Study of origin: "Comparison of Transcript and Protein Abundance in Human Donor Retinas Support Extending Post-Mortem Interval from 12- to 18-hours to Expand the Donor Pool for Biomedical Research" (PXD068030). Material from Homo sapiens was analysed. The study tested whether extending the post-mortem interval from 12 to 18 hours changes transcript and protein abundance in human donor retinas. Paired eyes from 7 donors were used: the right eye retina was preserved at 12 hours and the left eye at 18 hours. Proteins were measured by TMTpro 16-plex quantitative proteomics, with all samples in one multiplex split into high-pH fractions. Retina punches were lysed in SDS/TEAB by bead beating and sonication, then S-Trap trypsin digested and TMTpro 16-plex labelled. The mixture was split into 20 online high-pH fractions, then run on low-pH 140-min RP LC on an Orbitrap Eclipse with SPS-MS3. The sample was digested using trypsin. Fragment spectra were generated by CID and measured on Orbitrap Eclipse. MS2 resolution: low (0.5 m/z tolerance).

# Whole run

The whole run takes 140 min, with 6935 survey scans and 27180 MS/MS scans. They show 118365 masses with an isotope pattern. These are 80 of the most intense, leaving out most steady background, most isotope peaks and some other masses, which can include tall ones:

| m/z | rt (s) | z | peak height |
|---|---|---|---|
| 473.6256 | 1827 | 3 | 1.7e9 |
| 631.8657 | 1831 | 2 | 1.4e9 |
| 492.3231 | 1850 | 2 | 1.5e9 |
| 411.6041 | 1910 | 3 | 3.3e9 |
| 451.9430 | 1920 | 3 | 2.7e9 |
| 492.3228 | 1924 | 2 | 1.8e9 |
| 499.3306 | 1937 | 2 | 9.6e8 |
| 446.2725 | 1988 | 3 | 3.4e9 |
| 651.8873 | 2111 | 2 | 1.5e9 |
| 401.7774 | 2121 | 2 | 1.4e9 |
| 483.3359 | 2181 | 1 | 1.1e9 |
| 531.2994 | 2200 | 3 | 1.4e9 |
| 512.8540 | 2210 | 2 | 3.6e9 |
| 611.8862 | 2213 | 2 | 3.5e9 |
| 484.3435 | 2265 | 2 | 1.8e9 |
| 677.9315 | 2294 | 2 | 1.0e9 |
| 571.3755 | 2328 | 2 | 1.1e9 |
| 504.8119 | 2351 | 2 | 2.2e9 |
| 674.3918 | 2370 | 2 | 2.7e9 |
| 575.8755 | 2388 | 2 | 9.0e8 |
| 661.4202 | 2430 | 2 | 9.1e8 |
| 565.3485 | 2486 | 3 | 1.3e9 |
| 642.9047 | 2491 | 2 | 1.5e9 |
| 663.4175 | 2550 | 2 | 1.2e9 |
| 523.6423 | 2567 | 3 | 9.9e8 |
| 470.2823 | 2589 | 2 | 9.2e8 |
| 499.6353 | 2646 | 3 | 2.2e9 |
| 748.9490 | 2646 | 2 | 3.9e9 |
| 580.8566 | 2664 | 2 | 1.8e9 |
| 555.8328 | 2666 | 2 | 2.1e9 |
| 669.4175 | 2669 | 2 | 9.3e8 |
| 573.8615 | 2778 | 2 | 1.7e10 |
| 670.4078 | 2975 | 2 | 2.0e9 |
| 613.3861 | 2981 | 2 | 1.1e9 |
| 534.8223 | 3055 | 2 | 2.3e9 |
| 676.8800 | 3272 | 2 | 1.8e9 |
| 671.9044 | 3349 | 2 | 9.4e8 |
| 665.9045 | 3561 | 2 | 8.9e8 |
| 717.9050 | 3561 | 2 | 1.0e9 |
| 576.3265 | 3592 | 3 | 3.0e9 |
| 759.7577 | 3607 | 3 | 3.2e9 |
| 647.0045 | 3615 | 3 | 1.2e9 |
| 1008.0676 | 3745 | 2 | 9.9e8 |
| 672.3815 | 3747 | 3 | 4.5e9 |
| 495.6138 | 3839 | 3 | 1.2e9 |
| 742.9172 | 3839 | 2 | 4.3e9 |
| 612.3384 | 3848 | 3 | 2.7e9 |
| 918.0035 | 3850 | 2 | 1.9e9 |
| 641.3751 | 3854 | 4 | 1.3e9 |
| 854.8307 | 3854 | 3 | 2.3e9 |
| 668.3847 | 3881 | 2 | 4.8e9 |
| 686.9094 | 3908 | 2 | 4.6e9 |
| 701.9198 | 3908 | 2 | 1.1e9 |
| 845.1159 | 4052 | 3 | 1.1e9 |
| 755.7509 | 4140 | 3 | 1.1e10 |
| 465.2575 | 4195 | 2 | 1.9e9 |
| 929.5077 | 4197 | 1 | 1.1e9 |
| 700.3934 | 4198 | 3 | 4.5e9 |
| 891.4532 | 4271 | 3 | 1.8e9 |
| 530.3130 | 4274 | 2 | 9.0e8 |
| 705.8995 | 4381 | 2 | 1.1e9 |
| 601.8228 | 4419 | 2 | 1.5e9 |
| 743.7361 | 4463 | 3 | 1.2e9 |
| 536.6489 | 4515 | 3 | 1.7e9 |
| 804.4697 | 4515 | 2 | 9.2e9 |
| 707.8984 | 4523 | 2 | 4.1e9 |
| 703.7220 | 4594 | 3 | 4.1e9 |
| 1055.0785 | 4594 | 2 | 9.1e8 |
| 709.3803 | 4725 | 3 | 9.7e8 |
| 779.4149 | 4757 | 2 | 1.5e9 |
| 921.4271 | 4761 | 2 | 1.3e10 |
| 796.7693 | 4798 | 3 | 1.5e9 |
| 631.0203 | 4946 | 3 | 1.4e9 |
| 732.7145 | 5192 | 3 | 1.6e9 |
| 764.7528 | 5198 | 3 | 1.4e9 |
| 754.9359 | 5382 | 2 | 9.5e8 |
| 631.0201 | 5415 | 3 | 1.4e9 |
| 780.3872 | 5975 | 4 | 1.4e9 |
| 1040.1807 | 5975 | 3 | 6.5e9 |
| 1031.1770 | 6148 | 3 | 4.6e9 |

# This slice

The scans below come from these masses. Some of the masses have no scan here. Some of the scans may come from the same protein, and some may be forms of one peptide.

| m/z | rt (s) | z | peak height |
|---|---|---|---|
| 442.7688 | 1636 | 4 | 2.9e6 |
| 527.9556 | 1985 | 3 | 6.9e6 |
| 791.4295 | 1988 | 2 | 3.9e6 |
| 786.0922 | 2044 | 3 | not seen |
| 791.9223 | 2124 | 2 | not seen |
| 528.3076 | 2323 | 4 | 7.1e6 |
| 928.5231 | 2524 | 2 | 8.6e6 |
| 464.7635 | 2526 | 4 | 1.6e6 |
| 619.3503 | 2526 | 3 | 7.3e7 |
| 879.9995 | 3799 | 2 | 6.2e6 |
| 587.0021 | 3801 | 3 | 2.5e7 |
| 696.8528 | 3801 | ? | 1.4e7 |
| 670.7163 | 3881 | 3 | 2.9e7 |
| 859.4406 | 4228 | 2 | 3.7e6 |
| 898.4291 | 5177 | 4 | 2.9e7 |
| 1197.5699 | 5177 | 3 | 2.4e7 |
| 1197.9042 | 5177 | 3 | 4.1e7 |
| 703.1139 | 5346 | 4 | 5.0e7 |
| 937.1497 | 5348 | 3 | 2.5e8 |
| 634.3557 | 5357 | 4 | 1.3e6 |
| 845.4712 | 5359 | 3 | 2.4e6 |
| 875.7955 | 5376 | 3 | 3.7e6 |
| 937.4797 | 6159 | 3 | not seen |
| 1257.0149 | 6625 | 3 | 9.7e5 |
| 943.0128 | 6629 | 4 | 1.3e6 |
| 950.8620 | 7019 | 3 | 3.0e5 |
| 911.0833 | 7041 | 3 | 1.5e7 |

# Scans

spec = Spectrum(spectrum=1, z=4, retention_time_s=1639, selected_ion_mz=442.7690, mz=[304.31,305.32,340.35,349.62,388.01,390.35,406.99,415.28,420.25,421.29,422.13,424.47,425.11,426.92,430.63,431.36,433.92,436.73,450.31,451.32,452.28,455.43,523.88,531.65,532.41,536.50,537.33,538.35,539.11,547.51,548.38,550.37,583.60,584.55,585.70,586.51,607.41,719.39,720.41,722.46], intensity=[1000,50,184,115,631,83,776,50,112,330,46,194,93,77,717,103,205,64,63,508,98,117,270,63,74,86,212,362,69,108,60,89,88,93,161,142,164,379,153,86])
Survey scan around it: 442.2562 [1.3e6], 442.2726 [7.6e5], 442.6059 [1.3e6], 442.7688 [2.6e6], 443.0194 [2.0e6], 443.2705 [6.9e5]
Top candidate: (+304.21)-DK(+304.21)GHDGVK(+304.21)
Conf.: 0.99
Protein: D-beta-hydroxybutyrate dehydrogenase, mitochondrial (BDH1, Q02338)
Labelled peaks: 451.32: y1, 550.37: y2, 607.41: y3, 304.31: y3++, 722.46: y4, 430.63: y5++, 420.25: b1, 426.92: b2++, 455.43: b3++, 523.88: b4++, 388.01: b5+++, 406.99: b6+++, 532.41: y2-H2O, 452.28: y1 isotope

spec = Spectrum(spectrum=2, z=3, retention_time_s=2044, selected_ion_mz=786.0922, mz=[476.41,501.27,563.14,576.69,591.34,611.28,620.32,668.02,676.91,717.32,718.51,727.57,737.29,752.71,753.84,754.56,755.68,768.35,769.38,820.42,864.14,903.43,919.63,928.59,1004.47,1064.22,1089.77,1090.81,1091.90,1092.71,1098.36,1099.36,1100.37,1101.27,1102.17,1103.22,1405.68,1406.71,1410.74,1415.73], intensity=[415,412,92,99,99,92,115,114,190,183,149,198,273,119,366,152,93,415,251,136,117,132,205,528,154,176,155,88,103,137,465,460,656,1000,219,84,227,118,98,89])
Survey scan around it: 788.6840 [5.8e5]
Top candidate: (+304.21)-K(+304.21)VDNSSLTGESEPQTR
Conf.: 0.99
Protein: Sodium/potassium-transporting ATPase subunit alpha-3 (ATP1A3, P13637) (or a close relative)
Labelled peaks: 501.27: y4, 717.32: y6, 903.43: y8, 1004.47: y9, 1405.68: y13, 476.41: b3++, 620.32: b6++, 676.91: b7++, 727.57: b8++, 820.42: b10++, 864.14: b11++, 928.59: b12++, 1091.90: b15++, 919.63: b12-H2O++, 1406.71: y13 isotope

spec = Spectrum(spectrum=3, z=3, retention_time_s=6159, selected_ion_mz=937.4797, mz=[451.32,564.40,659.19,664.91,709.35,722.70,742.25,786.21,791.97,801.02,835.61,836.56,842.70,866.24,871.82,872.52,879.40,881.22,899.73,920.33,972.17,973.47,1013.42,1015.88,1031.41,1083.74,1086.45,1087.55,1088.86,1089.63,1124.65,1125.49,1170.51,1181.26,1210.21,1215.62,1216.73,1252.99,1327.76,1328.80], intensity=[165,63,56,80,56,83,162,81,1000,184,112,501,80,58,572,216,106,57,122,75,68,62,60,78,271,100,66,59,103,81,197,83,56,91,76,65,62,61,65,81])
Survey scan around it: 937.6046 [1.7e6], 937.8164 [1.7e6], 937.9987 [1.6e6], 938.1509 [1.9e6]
Top candidate: (+304.21)-DFTSEQIDEILQN(+0.98)HTEIVFAR
Conf.: 0.55
Other contenders: (+304.21)-DFTSEQIDEILQ(+0.98)NHTEIVFAR (confidence 0.05)
Protein: Sodium/potassium-transporting ATPase subunit alpha-3 (ATP1A3, P13637), if the peptide is right
Labelled peaks, assuming the first: 835.61: y7, 1215.62: y10, 1328.80: y11, 664.91: y11++, 786.21: y13++, 742.25: b10++, 920.33: b13++, 791.97: y20-H2O+++, 1216.73: y10 isotope

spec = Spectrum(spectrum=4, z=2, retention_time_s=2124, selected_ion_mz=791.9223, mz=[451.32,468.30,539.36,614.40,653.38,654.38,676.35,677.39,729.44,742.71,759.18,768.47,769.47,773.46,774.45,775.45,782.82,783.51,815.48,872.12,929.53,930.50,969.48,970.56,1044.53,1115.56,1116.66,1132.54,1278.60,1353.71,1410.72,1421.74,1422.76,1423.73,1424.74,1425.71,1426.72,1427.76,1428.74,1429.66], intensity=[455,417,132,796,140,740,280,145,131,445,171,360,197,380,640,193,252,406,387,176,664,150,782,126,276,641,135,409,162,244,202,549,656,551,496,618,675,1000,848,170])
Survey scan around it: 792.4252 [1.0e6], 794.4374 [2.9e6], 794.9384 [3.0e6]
Top candidate: (+304.21)-YANN(+0.98)SNYK(+304.21)
Conf.: 0.70
Other contenders: (+304.21)-YAN(+0.98)NSNYK(+304.21) (confidence 0.20); (+304.21)-YANNSN(+0.98)YK(+304.21) (confidence 0.05)
Protein: Protein mago nashi homolog 2 (MAGOHB, Q96A72) (or a close relative)
Labelled peaks, assuming the first: 451.32: y1, 614.40: y2, 815.48: y4, 930.50: y5, 1044.53: y6, 1115.56: y7, 468.30: b1, 539.36: b2, 653.38: b3, 768.47: b4, 969.48: b6, 1132.54: b7, 782.82: precursor-H2O++, 769.47: b4 isotope, 970.56: b6 isotope, 1116.66: y7 isotope

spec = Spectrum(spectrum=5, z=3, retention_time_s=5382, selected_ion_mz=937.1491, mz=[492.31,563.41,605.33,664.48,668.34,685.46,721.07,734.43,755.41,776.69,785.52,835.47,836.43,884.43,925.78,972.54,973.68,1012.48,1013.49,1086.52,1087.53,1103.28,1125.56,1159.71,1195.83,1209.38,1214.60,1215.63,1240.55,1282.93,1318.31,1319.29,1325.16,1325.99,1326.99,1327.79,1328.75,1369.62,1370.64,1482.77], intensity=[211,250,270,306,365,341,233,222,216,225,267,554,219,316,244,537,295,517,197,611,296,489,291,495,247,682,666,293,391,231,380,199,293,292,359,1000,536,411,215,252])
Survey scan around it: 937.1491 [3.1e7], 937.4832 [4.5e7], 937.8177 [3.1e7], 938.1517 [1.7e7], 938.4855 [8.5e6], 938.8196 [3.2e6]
Top candidate: (+304.21)-DFTSEQIDEILQNHTEIVFAR
Conf.: 0.99
Protein: Sodium/potassium-transporting ATPase subunit alpha-3 (ATP1A3, P13637)
Labelled peaks: 492.31: y4, 605.33: y5, 734.43: y6, 835.47: y7, 972.54: y8, 1086.52: y9, 1214.60: y10, 1327.79: y11, 664.48: y11++, 721.07: y12++, 785.52: y13++, 1195.83: y20++, 668.34: b3, 755.41: b4, 884.43: b5, 1012.48: b6, 1125.56: b7, 563.41: b7++, 1240.55: b8, 1369.62: b9, 1482.77: b10, 1103.28: b16++, 1159.71: b17++, 1209.38: b18++, 1282.93: b19++, 1318.31: b20++, 836.43: y7 isotope, 973.68: y8 isotope, 1013.49: b6 isotope, 1087.53: y9 isotope, 1215.63: y10 isotope, 1328.75: y11 isotope, 1370.64: b9 isotope

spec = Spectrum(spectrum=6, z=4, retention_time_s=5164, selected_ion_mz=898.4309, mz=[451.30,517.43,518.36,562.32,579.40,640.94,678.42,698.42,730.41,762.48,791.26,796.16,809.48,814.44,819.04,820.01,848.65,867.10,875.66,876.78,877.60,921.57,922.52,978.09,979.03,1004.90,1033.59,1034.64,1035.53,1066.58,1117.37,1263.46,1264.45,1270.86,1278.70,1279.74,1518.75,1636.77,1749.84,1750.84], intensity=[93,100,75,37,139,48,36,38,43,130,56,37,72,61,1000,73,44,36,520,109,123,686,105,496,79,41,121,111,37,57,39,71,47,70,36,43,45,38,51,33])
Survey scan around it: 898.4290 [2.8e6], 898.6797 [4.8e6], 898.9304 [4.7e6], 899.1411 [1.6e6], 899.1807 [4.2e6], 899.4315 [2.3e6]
Top candidate: (+304.21)-SQMYSTDYDQILPDC(+57.02)YSWPEEVQK(+304.21)
Conf.: 0.90
Protein: NADP-dependent malic enzyme (ME1, P48163)
Labelled peaks: 451.30: y1, 579.40: y2, 678.42: y3, 1033.59: y6, 517.43: y6++, 921.57: y12++, 978.09: y13++, 814.44: b4, 1117.37: b7, 762.48: b10++, 1636.77: b11, 819.04: b11++, 1749.84: b12, 875.66: b12++, 1279.74: b18++, 562.32: y2-NH3, 1263.46: b8-NH3, 1264.45: b8-NH3 isotope, 1750.84: b12 isotope

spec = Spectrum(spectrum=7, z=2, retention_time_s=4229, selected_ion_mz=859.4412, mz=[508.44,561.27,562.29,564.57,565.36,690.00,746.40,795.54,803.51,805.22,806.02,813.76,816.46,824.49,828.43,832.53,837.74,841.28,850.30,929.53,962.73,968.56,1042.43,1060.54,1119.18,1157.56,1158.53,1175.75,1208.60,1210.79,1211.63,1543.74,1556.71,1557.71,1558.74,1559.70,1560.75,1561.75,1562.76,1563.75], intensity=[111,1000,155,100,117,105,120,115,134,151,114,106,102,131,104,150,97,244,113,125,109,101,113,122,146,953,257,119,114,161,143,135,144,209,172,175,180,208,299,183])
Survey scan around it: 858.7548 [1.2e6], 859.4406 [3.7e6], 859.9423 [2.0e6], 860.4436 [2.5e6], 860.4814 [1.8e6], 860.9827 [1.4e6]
Top candidate: (+304.21)-STYC(+57.02)LLN(+0.98)GLTDR
Conf.: 0.70
Protein: DNA-directed RNA polymerase II subunit RPB2 (POLR2B, P30876), if the peptide is right
Labelled peaks: 561.27: y5, 816.46: b4, 929.53: b5, 1042.43: b6, 1157.56: b7, 1543.74: b11, 1208.60: y10-NH3, 850.30: precursor-H2O++, 562.29: y5 isotope, 1158.53: b7 isotope

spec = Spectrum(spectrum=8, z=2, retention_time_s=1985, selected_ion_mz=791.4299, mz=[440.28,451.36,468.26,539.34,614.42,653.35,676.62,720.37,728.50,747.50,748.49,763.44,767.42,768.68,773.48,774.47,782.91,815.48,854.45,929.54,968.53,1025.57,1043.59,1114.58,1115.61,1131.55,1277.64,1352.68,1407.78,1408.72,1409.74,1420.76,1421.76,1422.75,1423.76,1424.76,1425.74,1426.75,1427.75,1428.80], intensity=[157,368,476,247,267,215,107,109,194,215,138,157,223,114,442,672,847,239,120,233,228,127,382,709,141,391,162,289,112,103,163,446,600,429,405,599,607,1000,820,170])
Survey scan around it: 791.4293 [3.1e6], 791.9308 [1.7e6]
Top candidate: (+304.21)-YANNSNYK(+304.21)
Conf.: 0.99
Protein: Protein mago nashi homolog 2 (MAGOHB, Q96A72) (or a close relative)
Labelled peaks: 451.36: y1, 614.42: y2, 728.50: y3, 815.48: y4, 929.54: y5, 1043.59: y6, 1114.58: y7, 468.26: b1, 539.34: b2, 653.35: b3, 767.42: b4, 854.45: b5, 968.53: b6, 1131.55: b7, 1025.57: y6-H2O, 440.28: a1, 782.91: precursor-H2O++, 1115.61: y7 isotope

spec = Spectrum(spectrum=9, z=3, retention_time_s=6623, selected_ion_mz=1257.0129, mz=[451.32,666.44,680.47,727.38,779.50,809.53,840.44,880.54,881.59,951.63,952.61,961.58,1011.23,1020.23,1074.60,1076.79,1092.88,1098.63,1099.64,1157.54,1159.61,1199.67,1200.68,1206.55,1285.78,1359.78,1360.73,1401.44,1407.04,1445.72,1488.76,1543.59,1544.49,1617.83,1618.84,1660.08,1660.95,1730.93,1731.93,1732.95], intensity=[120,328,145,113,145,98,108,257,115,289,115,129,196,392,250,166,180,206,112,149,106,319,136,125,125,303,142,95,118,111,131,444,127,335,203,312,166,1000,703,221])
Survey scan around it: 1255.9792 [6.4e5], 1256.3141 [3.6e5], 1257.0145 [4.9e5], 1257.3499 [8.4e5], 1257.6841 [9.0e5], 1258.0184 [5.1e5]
Top candidate: (+304.21)-LVTVDEIGEVEELPLNESADITFATLNTK(+304.21)
Conf.: 0.90
Protein: Zinc finger protein 638 (ZNF638, Q14966)
Labelled peaks: 451.32: y1, 666.44: y3, 779.50: y4, 880.54: y5, 951.63: y6, 1098.63: y7, 1199.67: y8, 1020.23: y16++, 1076.79: y17++, 961.58: b6, 1074.60: b7, 1359.78: b10, 680.47: b10++, 1488.76: b11, 1617.83: b12, 809.53: b12++, 1730.93: b13, 1092.88: b17++, 1285.78: b21++, 1445.72: b24++, 1660.08: b28++, 1011.23: y16-H2O++, 1543.59: b26-H2O++, 881.59: y5 isotope, 952.61: y6 isotope, 1099.64: y7 isotope, 1200.68: y8 isotope, 1360.73: b10 isotope, 1618.84: b12 isotope, 1731.93: b13 isotope

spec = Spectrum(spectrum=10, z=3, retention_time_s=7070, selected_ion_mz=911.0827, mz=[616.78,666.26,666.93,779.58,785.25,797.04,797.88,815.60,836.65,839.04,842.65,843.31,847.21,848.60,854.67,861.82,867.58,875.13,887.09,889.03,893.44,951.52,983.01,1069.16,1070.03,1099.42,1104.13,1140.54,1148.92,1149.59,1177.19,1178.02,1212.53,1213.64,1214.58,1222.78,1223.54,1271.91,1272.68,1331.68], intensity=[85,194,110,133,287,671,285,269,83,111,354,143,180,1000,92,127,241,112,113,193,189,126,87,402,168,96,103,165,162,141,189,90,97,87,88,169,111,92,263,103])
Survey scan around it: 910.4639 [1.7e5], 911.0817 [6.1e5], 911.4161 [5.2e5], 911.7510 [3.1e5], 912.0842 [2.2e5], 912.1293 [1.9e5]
Top candidate: (+304.21)-GFAFDC(+57.02)DDVNFTTDNLC(+57.02)FVGL
Conf.: 0.60
Protein: Sodium/potassium-transporting ATPase subunit alpha-3 (ATP1A3, P13637), if the peptide is right
Labelled peaks: 842.65: b5, 1331.68: b9, 797.04: b11++, 1069.16: b16++, 1148.92: b17++, 1222.78: b18++, 1099.42: b7-H2O, 1214.58: b8-H2O, 889.03: b13-H2O++

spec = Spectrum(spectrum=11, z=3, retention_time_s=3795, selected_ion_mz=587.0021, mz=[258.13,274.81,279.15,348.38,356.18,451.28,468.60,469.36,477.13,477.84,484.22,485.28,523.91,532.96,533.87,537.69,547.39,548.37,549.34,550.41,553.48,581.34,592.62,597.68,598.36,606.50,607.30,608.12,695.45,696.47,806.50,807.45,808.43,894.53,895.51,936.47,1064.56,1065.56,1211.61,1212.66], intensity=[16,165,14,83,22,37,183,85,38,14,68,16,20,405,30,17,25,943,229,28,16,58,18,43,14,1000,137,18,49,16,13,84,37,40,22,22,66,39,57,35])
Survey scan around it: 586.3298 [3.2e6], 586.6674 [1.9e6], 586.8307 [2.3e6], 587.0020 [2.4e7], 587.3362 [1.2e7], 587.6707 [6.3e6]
Top candidate: (+304.21)-YLPEEQFPK(+304.21)
Conf.: 0.99
Protein: Sodium/potassium-transporting ATPase subunit alpha-3 (ATP1A3, P13637)
Labelled peaks: 451.28: y1, 548.37: y2, 274.81: y2++, 695.45: y3, 348.38: y3++, 581.34: b2, 807.45: b4, 936.47: b5, 468.60: b5++, 1064.56: b6, 532.96: b6++, 1211.61: b7, 606.50: b7++, 549.34: y2 isotope, 696.47: y3 isotope, 808.43: b4 isotope, 1065.56: b6 isotope, 1212.66: b7 isotope

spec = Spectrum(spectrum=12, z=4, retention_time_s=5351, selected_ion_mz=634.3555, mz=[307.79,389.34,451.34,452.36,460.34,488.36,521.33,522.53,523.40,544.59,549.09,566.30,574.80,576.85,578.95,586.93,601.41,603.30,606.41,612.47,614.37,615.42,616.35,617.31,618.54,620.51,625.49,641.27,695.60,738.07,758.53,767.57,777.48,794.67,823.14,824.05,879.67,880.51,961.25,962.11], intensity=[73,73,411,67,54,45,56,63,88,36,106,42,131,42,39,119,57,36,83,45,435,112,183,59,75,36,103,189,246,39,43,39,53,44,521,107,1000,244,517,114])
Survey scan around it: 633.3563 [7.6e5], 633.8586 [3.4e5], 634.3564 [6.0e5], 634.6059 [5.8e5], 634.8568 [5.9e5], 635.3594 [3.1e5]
Top candidate: (+304.21)-VQLEELRDDLELYYK(+304.21)
Conf.: 0.99
Protein: Conserved oligomeric Golgi complex subunit 2 (COG2, Q14746)
Labelled peaks: 451.34: y1, 614.37: y2, 307.79: y2++, 777.48: y3, 389.34: y3++, 586.93: b7++, 758.53: b10++, 823.14: b11++, 879.67: b12++, 961.25: b13++, 452.36: y1 isotope, 615.42: y2 isotope

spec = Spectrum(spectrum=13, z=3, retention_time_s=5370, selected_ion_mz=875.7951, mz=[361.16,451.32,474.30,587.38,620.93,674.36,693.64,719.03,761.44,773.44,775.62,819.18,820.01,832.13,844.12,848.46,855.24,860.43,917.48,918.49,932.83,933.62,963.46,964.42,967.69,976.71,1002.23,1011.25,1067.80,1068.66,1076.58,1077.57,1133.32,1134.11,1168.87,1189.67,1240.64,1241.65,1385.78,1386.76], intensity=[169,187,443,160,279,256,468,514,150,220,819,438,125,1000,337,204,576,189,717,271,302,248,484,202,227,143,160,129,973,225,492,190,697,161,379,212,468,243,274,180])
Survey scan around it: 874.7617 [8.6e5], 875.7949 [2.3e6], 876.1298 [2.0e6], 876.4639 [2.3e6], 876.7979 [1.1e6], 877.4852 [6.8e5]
Top candidate: (+304.21)-AYSFSGPPEPVLLDSSSILADR
Conf.: 0.99
Protein: Protein transport protein Sec23A (SEC23A, Q15436)
Labelled peaks: 361.16: y3, 474.30: y4, 587.38: y5, 674.36: y6, 761.44: y7, 848.46: y8, 963.46: y9, 1076.58: y10, 1189.67: y11, 1385.78: y13, 693.64: y13++, 855.24: y16++, 773.44: b4, 860.43: b5, 917.48: b6, 1240.64: b9, 620.93: b9++, 719.03: b11++, 775.62: b12++, 832.13: b13++, 932.83: b15++, 976.71: b16++, 1133.32: b19++, 1168.87: b20++, 967.69: b16-H2O++, 1011.25: b17-H2O++, 1067.80: b18-H2O++, 918.49: b6 isotope, 964.42: y9 isotope, 1077.57: y10 isotope, 1241.65: b9 isotope, 1386.76: y13 isotope

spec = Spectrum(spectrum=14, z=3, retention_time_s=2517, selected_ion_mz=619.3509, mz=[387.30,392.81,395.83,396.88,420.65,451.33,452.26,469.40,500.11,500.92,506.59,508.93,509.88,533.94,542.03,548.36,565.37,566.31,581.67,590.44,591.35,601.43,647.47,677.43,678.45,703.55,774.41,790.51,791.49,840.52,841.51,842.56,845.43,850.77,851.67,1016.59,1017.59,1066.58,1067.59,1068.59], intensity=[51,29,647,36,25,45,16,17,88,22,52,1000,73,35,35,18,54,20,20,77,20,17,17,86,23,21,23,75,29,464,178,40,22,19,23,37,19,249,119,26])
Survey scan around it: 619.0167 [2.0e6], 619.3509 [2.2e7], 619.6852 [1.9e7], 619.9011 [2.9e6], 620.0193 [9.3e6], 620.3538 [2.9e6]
Top candidate: (+304.21)-TATVYPEPQNK(+304.21)
Conf.: 0.99
Protein: NADP-dependent malic enzyme (ME1, P48163)
Labelled peaks: 451.33: y1, 565.37: y2, 790.51: y4, 395.83: y4++, 1016.59: y6, 508.93: y6++, 590.44: y7++, 677.43: b4, 840.52: b5, 1066.58: b7, 533.94: b7++, 703.55: b10++, 500.11: y6-H2O++ or y6-NH3++, 452.26: y1 isotope, 566.31: y2 isotope, 678.45: b4 isotope, 791.49: y4 isotope, 841.51: b5 isotope, 1017.59: y6 isotope, 1067.59: b7 isotope

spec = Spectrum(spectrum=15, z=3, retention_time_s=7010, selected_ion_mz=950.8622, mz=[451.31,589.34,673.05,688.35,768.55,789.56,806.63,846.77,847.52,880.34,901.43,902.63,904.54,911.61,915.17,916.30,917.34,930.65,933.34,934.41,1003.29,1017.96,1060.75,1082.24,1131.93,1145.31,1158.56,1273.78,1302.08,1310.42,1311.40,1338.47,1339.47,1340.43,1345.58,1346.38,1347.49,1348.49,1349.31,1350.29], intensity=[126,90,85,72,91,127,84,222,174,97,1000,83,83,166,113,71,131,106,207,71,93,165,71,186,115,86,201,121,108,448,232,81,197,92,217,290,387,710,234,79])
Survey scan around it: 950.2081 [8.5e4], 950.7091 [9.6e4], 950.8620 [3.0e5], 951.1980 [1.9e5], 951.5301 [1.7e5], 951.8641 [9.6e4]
Top candidate: (+304.21)-NANELSVLK(+304.21)DEVLEVLEDGR
Conf.: 0.99
Protein: Epidermal growth factor receptor kinase substrate 8-like protein 2 (EPS8L2, Q9H6S3)
Labelled peaks: 589.34: y5, 688.35: y6, 930.65: y8, 1158.56: y10, 1273.78: y11, 1003.29: y15++, 846.77: b5, 789.56: b9++, 911.61: b11++, 1017.96: b13++, 1082.24: b14++, 1131.93: b15++, 1310.42: b18++, 901.43: y13-H2O++

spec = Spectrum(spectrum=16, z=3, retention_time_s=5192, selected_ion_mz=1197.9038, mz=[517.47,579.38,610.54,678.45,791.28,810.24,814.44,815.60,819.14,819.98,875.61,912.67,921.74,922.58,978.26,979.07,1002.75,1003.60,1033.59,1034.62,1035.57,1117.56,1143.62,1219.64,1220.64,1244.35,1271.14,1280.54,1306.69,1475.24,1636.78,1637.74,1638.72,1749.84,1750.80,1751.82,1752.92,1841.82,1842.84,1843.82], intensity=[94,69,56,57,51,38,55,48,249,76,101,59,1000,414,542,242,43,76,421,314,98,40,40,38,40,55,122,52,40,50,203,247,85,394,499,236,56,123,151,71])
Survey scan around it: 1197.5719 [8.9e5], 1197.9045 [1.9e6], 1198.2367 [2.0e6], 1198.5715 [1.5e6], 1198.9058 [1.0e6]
Top candidate: (+304.21)-SQMYSTDYDQILPDC(+57.02)YSWPEEVQK(+304.21) at M+1
Conf.: 0.99
Protein: NADP-dependent malic enzyme (ME1, P48163)
Labelled peaks: 579.38: y2, 678.45: y3, 1033.59: y6, 517.47: y6++, 1219.64: y7, 610.54: y7++, 1306.69: y8, 1841.82: y12, 921.74: y12++, 978.26: y13++, 814.44: b4, 1117.56: b7, 1280.54: b8, 1636.78: b11, 819.14: b11++, 1749.84: b12, 875.61: b12++, 912.67: y12-H2O++, 1637.74: b11 isotope, 1750.80: b12 isotope, 1842.84: y12 isotope

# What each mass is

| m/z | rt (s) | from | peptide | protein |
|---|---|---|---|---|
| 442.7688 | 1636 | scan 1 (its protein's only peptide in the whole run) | (+304.21)-DK(+304.21)GHDGVK(+304.21) | BDH1 (rests on one peptide) |
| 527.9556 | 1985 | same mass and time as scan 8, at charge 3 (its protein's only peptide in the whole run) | (+304.21)-YANNSNYK(+304.21) | MAGOHB (or a close relative) (rests on one peptide) |
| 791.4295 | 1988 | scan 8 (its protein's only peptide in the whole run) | (+304.21)-YANNSNYK(+304.21) | MAGOHB (or a close relative) (rests on one peptide) |
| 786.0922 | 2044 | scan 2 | (+304.21)-K(+304.21)VDNSSLTGESEPQTR | ATP1A3 (or a close relative) |
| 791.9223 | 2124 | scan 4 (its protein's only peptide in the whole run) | (+304.21)-YANN(+0.98)SNYK(+304.21) (site uncertain) | MAGOHB (or a close relative) (rests on one peptide) |
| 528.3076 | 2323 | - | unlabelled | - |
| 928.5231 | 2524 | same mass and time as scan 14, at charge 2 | (+304.21)-TATVYPEPQNK(+304.21) | ME1 |
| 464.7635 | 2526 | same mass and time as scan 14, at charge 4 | (+304.21)-TATVYPEPQNK(+304.21) | ME1 |
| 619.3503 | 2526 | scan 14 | (+304.21)-TATVYPEPQNK(+304.21) | ME1 |
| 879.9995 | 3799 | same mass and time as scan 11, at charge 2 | (+304.21)-YLPEEQFPK(+304.21) | ATP1A3 |
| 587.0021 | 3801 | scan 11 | (+304.21)-YLPEEQFPK(+304.21) | ATP1A3 |
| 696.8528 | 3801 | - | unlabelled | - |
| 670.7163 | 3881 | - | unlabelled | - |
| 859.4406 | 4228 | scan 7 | (+304.21)-STYC(+57.02)LLN(+0.98)GLTDR (uncertain) | POLR2B, if the peptide is right |
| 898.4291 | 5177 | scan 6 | (+304.21)-SQMYSTDYDQILPDC(+57.02)YSWPEEVQK(+304.21) | ME1 |
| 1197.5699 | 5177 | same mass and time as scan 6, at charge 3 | (+304.21)-SQMYSTDYDQILPDC(+57.02)YSWPEEVQK(+304.21) | ME1 |
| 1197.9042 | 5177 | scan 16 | (+304.21)-SQMYSTDYDQILPDC(+57.02)YSWPEEVQK(+304.21) at M+1 | ME1 |
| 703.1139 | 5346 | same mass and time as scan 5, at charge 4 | (+304.21)-DFTSEQIDEILQNHTEIVFAR | ATP1A3 |
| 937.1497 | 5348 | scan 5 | (+304.21)-DFTSEQIDEILQNHTEIVFAR | ATP1A3 |
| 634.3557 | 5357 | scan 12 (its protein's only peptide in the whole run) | (+304.21)-VQLEELRDDLELYYK(+304.21) | COG2 (rests on one peptide) |
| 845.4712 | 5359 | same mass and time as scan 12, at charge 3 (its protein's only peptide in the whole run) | (+304.21)-VQLEELRDDLELYYK(+304.21) | COG2 (rests on one peptide) |
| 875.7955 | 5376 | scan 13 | (+304.21)-AYSFSGPPEPVLLDSSSILADR | SEC23A |
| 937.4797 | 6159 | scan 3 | (+304.21)-DFTSEQIDEILQN(+0.98)HTEIVFAR (uncertain) | ATP1A3, if the peptide is right |
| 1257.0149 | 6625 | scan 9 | (+304.21)-LVTVDEIGEVEELPLNESADITFATLNTK(+304.21) | ZNF638 |
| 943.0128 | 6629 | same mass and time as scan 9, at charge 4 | (+304.21)-LVTVDEIGEVEELPLNESADITFATLNTK(+304.21) | ZNF638 |
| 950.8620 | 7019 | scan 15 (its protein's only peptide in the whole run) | (+304.21)-NANELSVLK(+304.21)DEVLEVLEDGR | EPS8L2 (rests on one peptide) |
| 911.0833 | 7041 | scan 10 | (+304.21)-GFAFDC(+57.02)DDVNFTTDNLC(+57.02)FVGL (uncertain) | ATP1A3, if the peptide is right |

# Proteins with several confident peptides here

- Scans 2, 5 and 11: 3 peptides of Sodium/potassium-transporting ATPase subunit alpha-3 (ATP1A3, P13637). These scans cover residues 202-217, 549-557 and 662-682 of its 1013 residues. 1 of the peptides could also come from a close relative. Scans 3 and 10 may belong here too.
- Scans 6, 14 and 16: 2 peptides of NADP-dependent malic enzyme (ME1, P48163). These scans cover residues 526-536 and 542-565 of its 572 residues.